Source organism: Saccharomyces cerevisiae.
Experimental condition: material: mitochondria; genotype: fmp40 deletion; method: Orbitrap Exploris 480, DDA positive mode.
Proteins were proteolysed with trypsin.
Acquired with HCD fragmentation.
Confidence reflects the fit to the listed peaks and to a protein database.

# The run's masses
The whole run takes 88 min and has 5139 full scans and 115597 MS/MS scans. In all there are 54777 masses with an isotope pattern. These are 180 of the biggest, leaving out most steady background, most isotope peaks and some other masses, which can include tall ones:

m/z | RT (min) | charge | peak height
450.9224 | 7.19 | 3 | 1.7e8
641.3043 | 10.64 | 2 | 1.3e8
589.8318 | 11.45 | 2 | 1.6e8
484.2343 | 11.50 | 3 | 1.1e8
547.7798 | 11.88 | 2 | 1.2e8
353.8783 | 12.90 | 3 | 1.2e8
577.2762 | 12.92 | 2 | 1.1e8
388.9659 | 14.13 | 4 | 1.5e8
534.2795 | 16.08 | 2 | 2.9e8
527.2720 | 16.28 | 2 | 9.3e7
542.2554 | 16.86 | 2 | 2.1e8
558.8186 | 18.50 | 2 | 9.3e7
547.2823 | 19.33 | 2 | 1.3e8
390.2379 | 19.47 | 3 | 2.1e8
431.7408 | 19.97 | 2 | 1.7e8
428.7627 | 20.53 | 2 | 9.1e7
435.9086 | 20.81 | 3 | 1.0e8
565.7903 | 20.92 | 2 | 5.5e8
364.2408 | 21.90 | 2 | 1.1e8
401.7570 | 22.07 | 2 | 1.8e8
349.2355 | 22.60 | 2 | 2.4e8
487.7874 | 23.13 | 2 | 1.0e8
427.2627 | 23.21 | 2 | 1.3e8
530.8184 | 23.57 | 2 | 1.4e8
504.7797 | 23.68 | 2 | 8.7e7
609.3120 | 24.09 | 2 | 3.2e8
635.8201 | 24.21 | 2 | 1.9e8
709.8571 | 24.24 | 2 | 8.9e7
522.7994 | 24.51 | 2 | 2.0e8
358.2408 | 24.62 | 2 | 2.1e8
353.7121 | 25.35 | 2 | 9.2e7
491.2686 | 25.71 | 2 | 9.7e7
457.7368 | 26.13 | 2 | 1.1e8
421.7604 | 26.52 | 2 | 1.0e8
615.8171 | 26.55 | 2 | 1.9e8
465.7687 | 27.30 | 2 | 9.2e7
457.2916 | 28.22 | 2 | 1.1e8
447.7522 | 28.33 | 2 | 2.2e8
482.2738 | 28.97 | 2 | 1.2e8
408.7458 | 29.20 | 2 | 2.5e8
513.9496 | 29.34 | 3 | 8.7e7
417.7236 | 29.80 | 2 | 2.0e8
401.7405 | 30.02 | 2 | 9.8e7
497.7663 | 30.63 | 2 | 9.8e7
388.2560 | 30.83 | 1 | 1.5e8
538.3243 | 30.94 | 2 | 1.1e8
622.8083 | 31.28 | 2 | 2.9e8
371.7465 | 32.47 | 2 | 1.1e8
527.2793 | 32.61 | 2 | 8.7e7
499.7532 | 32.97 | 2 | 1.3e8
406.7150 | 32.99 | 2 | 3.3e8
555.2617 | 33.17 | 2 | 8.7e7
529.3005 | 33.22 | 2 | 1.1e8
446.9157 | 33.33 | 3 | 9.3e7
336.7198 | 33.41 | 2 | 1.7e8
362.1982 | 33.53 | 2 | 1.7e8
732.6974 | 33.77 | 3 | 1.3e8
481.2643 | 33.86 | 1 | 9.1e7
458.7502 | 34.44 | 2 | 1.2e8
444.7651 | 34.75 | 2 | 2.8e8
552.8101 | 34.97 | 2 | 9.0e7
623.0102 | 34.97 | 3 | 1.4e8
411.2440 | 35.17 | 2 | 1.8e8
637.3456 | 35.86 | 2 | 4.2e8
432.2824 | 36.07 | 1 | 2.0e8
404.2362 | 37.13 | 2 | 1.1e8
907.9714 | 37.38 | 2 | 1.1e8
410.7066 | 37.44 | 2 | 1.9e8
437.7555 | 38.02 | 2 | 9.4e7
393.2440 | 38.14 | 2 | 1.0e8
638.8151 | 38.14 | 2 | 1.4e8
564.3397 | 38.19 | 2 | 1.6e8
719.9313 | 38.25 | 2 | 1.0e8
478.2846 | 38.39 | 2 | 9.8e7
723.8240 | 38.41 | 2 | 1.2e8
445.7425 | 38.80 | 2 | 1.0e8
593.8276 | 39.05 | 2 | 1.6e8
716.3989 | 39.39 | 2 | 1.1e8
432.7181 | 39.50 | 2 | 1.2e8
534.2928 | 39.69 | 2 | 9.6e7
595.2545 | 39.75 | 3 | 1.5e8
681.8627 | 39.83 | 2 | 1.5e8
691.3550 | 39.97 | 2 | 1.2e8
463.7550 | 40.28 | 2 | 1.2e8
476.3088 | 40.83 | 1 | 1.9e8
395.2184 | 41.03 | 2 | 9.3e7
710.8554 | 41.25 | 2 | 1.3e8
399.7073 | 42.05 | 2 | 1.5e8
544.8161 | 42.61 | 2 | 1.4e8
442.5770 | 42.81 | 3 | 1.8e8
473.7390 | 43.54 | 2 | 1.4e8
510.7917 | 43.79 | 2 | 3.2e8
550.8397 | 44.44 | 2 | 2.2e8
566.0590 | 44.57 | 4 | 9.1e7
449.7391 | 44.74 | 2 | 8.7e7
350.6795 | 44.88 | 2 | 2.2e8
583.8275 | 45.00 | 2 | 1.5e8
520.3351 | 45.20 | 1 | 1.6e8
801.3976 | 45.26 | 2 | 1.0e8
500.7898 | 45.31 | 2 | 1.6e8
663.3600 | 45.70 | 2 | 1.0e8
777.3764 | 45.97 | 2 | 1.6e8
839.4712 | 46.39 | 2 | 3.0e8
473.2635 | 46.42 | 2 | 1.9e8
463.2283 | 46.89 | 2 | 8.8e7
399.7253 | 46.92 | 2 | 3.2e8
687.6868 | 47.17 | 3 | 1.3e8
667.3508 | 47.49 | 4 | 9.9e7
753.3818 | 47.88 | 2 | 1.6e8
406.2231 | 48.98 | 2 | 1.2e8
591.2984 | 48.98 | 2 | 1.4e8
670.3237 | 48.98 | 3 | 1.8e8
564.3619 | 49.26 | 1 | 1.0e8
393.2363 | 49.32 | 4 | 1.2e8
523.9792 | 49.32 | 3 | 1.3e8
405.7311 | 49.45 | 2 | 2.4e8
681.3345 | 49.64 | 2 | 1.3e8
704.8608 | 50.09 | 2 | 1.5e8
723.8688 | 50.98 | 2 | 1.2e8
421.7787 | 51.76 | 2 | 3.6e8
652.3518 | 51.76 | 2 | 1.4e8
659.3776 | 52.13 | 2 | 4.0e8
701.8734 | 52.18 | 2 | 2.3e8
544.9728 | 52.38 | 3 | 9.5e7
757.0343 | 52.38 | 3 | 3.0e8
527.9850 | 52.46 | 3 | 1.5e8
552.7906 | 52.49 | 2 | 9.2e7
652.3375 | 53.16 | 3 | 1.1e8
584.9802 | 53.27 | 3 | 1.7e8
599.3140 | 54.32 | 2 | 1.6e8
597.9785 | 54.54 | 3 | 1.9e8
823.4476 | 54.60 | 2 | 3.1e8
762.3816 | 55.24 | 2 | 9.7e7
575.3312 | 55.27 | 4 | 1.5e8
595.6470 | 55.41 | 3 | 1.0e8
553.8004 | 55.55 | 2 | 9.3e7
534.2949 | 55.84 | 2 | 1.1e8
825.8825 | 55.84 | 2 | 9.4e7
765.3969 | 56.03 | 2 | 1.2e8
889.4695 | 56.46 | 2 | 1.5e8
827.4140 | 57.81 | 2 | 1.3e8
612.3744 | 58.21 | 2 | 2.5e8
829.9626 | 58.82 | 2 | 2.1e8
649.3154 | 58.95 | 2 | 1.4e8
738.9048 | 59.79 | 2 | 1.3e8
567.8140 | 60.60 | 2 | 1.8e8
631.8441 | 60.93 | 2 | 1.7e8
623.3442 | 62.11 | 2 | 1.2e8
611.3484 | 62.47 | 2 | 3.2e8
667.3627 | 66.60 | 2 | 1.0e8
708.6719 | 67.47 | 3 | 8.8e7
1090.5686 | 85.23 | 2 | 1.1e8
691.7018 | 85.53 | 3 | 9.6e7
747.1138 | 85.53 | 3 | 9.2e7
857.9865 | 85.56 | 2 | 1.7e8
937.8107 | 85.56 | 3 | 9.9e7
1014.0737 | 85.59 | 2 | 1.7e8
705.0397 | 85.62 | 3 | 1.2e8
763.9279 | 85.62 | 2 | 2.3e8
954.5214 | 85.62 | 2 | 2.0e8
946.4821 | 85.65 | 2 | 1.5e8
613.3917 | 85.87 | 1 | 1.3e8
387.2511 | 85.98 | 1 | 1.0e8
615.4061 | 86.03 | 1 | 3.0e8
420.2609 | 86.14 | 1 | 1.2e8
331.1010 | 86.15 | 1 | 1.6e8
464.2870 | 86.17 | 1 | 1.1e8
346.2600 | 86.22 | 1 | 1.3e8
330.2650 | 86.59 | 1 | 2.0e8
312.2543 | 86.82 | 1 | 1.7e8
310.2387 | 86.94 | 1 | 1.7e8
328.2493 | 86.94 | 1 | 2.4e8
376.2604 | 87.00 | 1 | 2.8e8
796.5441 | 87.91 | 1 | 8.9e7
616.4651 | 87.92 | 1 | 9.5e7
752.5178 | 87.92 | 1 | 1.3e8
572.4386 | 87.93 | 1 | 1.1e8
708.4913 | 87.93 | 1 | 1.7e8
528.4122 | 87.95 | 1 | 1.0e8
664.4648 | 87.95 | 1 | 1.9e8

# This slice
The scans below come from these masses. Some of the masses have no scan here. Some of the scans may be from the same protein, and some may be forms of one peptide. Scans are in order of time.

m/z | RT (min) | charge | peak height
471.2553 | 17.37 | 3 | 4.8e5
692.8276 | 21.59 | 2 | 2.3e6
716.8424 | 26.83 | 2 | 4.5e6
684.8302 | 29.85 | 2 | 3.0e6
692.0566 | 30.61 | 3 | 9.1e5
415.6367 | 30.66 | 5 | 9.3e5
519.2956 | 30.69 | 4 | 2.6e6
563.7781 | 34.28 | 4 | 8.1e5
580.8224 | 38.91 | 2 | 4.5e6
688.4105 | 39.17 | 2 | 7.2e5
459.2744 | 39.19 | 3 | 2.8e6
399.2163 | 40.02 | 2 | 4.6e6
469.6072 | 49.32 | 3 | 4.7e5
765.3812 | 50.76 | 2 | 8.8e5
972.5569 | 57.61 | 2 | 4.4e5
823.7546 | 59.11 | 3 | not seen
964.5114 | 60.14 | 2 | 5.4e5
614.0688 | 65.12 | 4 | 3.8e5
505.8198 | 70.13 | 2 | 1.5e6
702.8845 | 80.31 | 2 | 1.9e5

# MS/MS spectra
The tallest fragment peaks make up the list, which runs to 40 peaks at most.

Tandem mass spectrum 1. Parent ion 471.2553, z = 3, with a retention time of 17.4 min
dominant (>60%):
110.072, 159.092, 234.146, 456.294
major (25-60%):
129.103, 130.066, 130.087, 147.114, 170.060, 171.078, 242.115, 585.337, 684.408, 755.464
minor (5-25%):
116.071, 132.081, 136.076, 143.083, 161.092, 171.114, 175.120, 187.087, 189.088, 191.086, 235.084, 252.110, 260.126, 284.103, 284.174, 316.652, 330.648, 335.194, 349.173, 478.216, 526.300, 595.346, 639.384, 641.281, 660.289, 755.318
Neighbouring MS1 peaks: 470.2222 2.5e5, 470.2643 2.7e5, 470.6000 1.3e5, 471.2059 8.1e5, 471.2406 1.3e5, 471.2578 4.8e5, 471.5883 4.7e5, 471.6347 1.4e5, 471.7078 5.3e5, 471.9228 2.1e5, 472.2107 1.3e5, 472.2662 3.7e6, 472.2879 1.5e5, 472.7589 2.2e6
Call: NHVN[Deamidated]GHLLLEHK - high
Annotated peaks: y1 at 147.114, y2 at 284.174, y4 at 526.300, y5 at 639.384, b2 at 252.110, b6 at 660.289, b6²⁺ at 330.648, y1-H2O at 129.103, y1-NH3 at 130.087, b2-NH3 at 235.084, imm. H at 110.072

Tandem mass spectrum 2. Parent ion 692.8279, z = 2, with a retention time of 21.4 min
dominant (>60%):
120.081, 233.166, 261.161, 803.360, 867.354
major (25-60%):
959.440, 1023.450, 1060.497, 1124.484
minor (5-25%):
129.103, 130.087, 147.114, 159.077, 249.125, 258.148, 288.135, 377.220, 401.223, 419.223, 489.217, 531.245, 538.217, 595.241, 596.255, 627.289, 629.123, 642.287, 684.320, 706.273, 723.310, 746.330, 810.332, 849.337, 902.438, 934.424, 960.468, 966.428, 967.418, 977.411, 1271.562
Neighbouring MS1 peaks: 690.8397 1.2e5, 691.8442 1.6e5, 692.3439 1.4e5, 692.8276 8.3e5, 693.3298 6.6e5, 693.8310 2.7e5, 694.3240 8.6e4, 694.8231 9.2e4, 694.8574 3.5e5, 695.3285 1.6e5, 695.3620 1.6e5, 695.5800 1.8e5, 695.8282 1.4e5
Call: IFTGVGSQGM[Oxidation]EDK - very high
Annotated peaks: y1 at 147.114, y4 at 538.217, y5 at 595.241, y6 at 723.310, y7 at 810.332, y8 at 867.354, y9 at 966.428, y10 at 1023.450, y11 at 1124.484, y12 at 1271.562, b2 at 261.161, b4 at 419.223, y1-H2O at 129.103, y1-NH3 at 130.087, y5-CH4SO at 531.245, y6-NH3 at 706.273, y7-CH4SO at 746.330, y8-CH4SO at 803.360, y8-H2O at 849.337, y10-CH4SO at 959.440, y11-CH4SO at 1060.497, y12-H2O²⁺ at 627.289, b4-H2O at 401.223, a2 at 233.166, precursor-NH3²⁺ at 684.320, int. TG at 159.077, int. FT at 249.125, int. TGV at 258.148, imm. F at 120.081

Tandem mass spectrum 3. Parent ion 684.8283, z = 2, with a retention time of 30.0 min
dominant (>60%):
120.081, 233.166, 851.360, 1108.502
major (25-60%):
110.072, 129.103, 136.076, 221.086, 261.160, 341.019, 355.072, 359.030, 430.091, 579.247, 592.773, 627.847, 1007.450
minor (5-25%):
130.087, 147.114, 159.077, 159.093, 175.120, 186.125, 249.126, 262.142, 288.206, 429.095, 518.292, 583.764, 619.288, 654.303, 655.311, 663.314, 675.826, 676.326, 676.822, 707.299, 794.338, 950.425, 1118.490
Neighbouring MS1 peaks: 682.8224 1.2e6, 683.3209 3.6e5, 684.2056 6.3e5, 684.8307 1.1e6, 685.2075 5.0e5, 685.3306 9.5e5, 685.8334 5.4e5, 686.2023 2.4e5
Relative to scan 2, this peptide measures about 16.00 Da lighter. Recurring here: scan 2's b2 and y1. Shifted by that mass: that scan's y5 to 579.247, y6 to 707.299, y7 to 794.338, y8 to 851.360, y9 to 950.425.
Call: IFTGVGSQGMEDK - very high
Annotated peaks: y1 at 147.114, y2 at 262.142, y5 at 579.247, y6 at 707.299, y7 at 794.338, y8 at 851.360, y9 at 950.425, y10 at 1007.450, y11 at 1108.502, b2 at 261.160, b5 at 518.292, y1-H2O at 129.103, y1-NH3 at 130.087, y12-H2O²⁺ at 619.288, a2 at 233.166, precursor-H2O²⁺ at 675.826, precursor-NH3²⁺ at 676.326, int. TG at 159.077, int. FT at 249.126, imm. F at 120.081, precursor-NH3²⁺+i at 676.822

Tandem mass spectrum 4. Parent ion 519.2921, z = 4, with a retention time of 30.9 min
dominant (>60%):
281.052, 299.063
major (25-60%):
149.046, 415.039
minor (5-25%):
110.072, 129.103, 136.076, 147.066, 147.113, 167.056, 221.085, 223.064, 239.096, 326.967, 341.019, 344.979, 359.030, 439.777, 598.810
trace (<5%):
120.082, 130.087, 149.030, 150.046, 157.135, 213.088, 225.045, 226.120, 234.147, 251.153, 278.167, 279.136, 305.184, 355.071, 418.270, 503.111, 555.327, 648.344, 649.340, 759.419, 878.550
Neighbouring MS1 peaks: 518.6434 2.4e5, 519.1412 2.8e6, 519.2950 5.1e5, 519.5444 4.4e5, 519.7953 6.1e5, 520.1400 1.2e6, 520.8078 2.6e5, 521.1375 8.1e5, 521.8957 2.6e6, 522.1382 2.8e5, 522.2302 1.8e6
Call: EFRPTKPQPDPLLHIASK - high
Annotated peaks: y1 at 147.113, y2 at 234.147, y3 at 305.184, y4 at 418.270, y5 at 555.327, y5²⁺ at 278.167, y8 at 878.550, y8²⁺ at 439.777, b6 at 759.419, b10²⁺ at 598.810, y1-H2O at 129.103, y1-NH3 at 130.087, imm. H at 110.072, imm. F at 120.082

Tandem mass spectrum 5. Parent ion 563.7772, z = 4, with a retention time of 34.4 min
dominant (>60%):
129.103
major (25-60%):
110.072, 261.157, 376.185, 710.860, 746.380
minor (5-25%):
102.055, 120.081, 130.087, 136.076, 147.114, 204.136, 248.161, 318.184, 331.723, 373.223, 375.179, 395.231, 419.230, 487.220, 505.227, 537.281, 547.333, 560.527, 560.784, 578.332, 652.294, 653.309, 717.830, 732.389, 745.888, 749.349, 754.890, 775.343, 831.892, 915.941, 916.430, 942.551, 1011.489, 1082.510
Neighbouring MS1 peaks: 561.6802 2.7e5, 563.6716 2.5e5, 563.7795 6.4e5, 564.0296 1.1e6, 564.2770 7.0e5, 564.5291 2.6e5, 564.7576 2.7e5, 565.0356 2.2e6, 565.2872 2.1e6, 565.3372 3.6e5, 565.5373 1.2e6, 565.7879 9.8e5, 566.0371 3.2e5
Call: no reliable match

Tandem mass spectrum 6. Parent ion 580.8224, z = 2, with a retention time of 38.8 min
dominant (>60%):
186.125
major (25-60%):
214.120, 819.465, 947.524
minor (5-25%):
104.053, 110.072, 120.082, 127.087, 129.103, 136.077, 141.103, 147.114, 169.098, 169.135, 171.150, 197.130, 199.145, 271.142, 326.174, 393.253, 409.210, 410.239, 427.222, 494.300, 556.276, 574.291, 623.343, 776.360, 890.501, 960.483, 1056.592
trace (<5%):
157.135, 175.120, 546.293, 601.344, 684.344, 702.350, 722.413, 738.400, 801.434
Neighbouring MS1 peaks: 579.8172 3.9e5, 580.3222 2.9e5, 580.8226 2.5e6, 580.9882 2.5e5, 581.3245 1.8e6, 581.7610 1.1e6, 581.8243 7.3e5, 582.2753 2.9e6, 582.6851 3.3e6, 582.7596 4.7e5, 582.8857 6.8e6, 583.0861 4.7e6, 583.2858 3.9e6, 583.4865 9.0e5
Call: NVGAPVETFVK - very high
Annotated peaks: y1 at 147.114, y3 at 393.253, y4 at 494.300, y5 at 623.343, y6 at 722.413, y7 at 819.465, y7²⁺ at 410.239, y8 at 890.501, y9 at 947.524, b2 at 214.120, b3 at 271.142, y1-H2O at 129.103, a2 at 186.125, int. AP-CO at 141.103, int. AP at 169.098, int. PV-CO at 169.135, int. PV at 197.130, int. PVE at 326.174, int. PVET at 427.222, int. PVETF at 574.291, imm. F at 120.082

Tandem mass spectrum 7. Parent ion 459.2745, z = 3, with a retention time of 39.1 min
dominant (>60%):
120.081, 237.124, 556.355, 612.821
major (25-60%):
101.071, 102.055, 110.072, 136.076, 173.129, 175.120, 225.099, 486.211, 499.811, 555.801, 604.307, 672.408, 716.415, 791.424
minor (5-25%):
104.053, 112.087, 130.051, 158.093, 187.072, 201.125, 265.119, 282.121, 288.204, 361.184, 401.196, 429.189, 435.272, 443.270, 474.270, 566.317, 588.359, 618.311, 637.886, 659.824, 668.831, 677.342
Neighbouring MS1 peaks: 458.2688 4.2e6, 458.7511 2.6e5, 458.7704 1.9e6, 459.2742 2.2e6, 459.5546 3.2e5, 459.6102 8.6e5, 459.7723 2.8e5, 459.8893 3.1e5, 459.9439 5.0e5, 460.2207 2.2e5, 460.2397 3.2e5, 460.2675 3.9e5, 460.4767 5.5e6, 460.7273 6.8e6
Call: TYLLGRPVSITR - very high
Annotated peaks: y1 at 175.120, y6 at 672.408, y8²⁺ at 443.270, y9²⁺ at 499.811, y10²⁺ at 556.355, y11²⁺ at 637.886, b2 at 265.119, y1-NH3 at 158.093, a2 at 237.124, imm. R-NH3 at 112.087, imm. Y at 136.076

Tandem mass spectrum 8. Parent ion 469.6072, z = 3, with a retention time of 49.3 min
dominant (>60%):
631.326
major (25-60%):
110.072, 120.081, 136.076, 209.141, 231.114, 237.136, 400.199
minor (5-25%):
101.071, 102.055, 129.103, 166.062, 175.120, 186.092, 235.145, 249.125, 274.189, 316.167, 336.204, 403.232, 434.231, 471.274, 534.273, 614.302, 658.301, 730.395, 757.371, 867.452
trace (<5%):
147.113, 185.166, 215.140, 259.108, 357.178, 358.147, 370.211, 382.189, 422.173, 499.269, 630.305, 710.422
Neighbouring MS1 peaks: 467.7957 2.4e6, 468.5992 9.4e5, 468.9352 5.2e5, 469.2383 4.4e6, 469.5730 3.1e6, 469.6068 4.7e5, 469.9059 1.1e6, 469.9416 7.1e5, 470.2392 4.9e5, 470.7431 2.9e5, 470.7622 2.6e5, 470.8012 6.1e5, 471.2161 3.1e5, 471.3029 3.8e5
Call: LGEQLIHLEINK - low
Annotated peaks: y1 at 147.113, y1-H2O at 129.103, imm. Q at 101.071, imm. E at 102.055, imm. H at 110.072
Likely interfering peptide: EFYVHVPMEVR (3+), giving y1 at 175.120, y2 at 274.189, y3 at 403.232, y4 at 534.273, y5 at 631.326, y6 at 730.395, y7 at 867.452

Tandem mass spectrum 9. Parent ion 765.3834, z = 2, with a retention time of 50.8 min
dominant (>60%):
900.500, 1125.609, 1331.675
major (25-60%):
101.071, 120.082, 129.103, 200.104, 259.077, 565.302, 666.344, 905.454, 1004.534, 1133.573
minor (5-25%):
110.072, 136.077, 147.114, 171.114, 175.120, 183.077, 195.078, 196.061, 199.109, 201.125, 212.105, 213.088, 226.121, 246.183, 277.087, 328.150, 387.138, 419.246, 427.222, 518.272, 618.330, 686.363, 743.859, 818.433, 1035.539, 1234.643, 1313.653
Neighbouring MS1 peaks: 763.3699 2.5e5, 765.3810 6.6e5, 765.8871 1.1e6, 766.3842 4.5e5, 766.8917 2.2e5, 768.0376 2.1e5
Call: EM[Oxidation]QPQPGLVDIMR - high
Annotated peaks: y1 at 175.120, y3 at 419.246, y8 at 900.500, y10 at 1125.609, b2 at 277.087, y11-H2O²⁺ at 618.330, b2-CH4SO at 213.088, b2-H2O at 259.077, b3-H2O at 387.138, imm. Q at 101.071

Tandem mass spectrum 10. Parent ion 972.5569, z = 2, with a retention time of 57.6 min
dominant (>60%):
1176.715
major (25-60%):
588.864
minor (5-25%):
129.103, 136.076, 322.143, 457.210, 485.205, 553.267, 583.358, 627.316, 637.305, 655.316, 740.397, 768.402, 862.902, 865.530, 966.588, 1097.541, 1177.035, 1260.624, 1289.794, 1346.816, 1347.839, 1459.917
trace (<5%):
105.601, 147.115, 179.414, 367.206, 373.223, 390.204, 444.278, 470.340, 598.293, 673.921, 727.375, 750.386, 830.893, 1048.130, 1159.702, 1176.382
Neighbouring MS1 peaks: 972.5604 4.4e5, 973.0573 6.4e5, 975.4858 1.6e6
Call: TGYYLGIPLTGPKPLPTR - very high
Annotated peaks: y3 at 373.223, y5 at 583.358, y8 at 865.530, y9 at 966.588, y11 at 1176.715, y11²⁺ at 588.864, y12 at 1289.794, y13 at 1346.816, y13²⁺ at 673.921, y14 at 1459.917, b3 at 322.143, b4 at 485.205, b5 at 598.293, b6 at 655.316, b7 at 768.402, y11-NH3 at 1159.702, b6-H2O at 637.305, b7-H2O at 750.386, a4 at 457.210, a6 at 627.316, imm. Y at 136.076

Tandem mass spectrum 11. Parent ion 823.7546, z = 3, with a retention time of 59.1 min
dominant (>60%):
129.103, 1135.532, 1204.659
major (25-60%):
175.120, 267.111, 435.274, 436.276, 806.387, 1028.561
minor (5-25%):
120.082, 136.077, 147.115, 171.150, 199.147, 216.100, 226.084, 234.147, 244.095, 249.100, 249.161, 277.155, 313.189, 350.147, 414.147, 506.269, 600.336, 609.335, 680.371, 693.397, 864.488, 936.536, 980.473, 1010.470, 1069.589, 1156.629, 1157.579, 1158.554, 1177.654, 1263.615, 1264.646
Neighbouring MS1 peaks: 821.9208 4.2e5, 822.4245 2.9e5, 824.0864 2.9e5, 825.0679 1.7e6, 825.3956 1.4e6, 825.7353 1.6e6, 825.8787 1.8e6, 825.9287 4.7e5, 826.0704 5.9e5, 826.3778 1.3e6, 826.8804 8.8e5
Call: EHM[Oxidation]PIEINLLKPDDDELYLR - high
Annotated peaks: y1 at 175.120, y5 at 693.397, y9 at 1135.532, y17²⁺ at 1028.561, b2 at 267.111, b3 at 414.147, b2-H2O at 249.100, b3-CH4SO at 350.147, imm. Y at 136.077

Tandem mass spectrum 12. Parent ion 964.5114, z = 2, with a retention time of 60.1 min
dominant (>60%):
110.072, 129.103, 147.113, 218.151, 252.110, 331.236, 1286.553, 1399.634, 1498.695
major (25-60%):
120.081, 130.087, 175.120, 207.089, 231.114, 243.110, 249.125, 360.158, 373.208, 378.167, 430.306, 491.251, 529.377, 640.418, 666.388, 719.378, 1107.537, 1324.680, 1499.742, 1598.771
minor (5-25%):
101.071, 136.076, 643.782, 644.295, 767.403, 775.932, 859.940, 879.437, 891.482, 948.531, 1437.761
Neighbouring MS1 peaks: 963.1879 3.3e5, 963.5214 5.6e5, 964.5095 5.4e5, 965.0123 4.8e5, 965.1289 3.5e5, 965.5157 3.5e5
Call: FTELLDDHEDAIVVLAK - very high
Annotated peaks: y1 at 147.113, y2 at 218.151, y3 at 331.236, y4 at 430.306, y5 at 529.377, y12 at 1324.680, y13 at 1437.761, y13²⁺ at 719.378, y14²⁺ at 775.932, b2 at 249.125, b3 at 378.167, b4 at 491.251, b11 at 1286.553, b11²⁺ at 643.782, b12 at 1399.634, b13 at 1498.695, y1-H2O at 129.103, y1-NH3 at 130.087, y14-NH3²⁺ at 767.403, b2-H2O at 231.114, b3-H2O at 360.158, imm. H at 110.072, imm. F at 120.081

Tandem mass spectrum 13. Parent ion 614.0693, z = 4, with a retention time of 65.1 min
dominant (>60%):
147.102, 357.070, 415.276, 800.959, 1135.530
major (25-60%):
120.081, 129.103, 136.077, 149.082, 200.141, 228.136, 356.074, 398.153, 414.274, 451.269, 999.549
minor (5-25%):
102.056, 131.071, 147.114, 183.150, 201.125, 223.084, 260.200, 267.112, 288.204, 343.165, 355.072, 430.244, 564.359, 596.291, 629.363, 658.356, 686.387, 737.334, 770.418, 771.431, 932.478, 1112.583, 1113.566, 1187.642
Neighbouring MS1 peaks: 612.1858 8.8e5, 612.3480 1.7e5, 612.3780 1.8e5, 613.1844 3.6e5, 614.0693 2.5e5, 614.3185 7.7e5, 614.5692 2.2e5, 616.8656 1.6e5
Relative to scan 11, this peptide measures about 15.99 Da lighter. The peaks in common include scan 11's b2 and y9. Moved by the same mass: scan 11's b3 to 398.153.
Call: EHMPIEINLLKPDDDELYLR - high
Annotated peaks: y2 at 288.204, y3 at 451.269, y4 at 564.359, y9 at 1135.530, b2 at 267.112, b3 at 398.153, b6 at 737.334, a1 at 102.056, imm. Y at 136.077

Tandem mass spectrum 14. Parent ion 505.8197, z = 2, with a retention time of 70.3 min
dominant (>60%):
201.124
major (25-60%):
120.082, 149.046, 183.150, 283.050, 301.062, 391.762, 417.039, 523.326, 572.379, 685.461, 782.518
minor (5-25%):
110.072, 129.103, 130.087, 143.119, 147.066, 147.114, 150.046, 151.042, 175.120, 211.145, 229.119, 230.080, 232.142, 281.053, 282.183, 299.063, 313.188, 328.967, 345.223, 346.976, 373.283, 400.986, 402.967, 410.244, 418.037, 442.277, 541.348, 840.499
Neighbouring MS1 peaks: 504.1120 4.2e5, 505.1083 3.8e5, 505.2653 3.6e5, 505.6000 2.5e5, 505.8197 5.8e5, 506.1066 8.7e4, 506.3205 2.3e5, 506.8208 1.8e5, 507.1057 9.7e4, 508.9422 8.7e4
Call: DLPIAQLIK - very high
Annotated peaks: y1 at 147.114, y3 at 373.283, y5 at 572.379, y6 at 685.461, y7 at 782.518, y7²⁺ at 391.762, b2 at 229.119, y1-H2O at 129.103, y1-NH3 at 130.087, a2 at 201.124, int. PIA at 282.183, int. IAQ at 313.188, int. PIAQ at 410.244, int. PIAQL at 523.326

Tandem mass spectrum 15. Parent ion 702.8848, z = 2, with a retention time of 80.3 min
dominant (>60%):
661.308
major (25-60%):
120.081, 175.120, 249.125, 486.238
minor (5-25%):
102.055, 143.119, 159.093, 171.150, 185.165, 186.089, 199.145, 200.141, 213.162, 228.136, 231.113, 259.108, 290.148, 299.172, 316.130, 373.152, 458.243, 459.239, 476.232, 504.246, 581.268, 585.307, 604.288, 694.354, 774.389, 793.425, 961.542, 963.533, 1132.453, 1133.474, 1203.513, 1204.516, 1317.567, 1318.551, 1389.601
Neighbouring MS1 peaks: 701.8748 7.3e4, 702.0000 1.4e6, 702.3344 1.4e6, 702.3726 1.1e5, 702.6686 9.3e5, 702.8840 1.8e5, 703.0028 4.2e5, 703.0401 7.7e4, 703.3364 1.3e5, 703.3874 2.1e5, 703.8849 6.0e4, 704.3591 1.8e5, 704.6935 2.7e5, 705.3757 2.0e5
Call: VVNMDSISWLIK - low
Annotated peaks: y8 at 961.542, b2 at 199.145, a2 at 171.150, precursor-NH3²⁺ at 694.354, imm. W at 159.093

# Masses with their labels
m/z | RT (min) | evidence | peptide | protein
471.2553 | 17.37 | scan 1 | NHVN[Deamidated]GHLLLEHK | YOR131C
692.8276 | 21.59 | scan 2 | IFTGVGSQGM[Oxidation]EDK | YNR040W
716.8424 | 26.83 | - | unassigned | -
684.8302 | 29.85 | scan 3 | IFTGVGSQGMEDK | YNR040W
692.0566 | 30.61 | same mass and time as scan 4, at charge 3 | EFRPTKPQPDPLLHIASK | YOR131C
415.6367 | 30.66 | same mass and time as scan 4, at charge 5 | EFRPTKPQPDPLLHIASK | YOR131C
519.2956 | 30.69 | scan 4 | EFRPTKPQPDPLLHIASK | YOR131C
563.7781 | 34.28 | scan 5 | unassigned | -
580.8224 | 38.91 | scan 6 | NVGAPVETFVK | YOR131C
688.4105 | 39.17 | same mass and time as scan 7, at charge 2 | TYLLGRPVSITR | YNR040W
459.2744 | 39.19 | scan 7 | TYLLGRPVSITR | YNR040W
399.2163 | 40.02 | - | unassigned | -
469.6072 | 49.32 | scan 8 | LGEQLIHLEINK (uncertain) | CBS1, if the peptide is right
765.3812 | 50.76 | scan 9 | EM[Oxidation]QPQPGLVDIMR | YOR131C
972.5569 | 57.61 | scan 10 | TGYYLGIPLTGPKPLPTR | RSM10
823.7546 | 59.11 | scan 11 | EHM[Oxidation]PIEINLLKPDDDELYLR | PKP1
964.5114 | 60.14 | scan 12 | FTELLDDHEDAIVVLAK | PKP1
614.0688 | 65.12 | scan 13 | EHMPIEINLLKPDDDELYLR | PKP1
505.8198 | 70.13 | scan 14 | DLPIAQLIK | PKP1
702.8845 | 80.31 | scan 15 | VVNMDSISWLIK (uncertain) | CBS1, if the peptide is right

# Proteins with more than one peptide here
- Scans 1, 4, 6 and 9: 4 peptides of Uncharacterized hydrolase YOR131C (YOR131C, Q12486). These scans cover residues 78-90, 105-115, 132-149 and 182-193 of its 218 residues.
- Scans 2, 3 and 7: 2 peptides of Uncharacterized protein YNR040W (YNR040W, P53736). These scans cover residues 137-148 and 161-173 of its 256 residues.
- Scans 11, 12, 13 and 14: 3 peptides of [Pyruvate dehydrogenase (acetyl-transferring)] kinase 1, mitochondrial (PKP1, P40530). These scans cover residues 141-157, 214-222 and 282-301 of its 394 residues.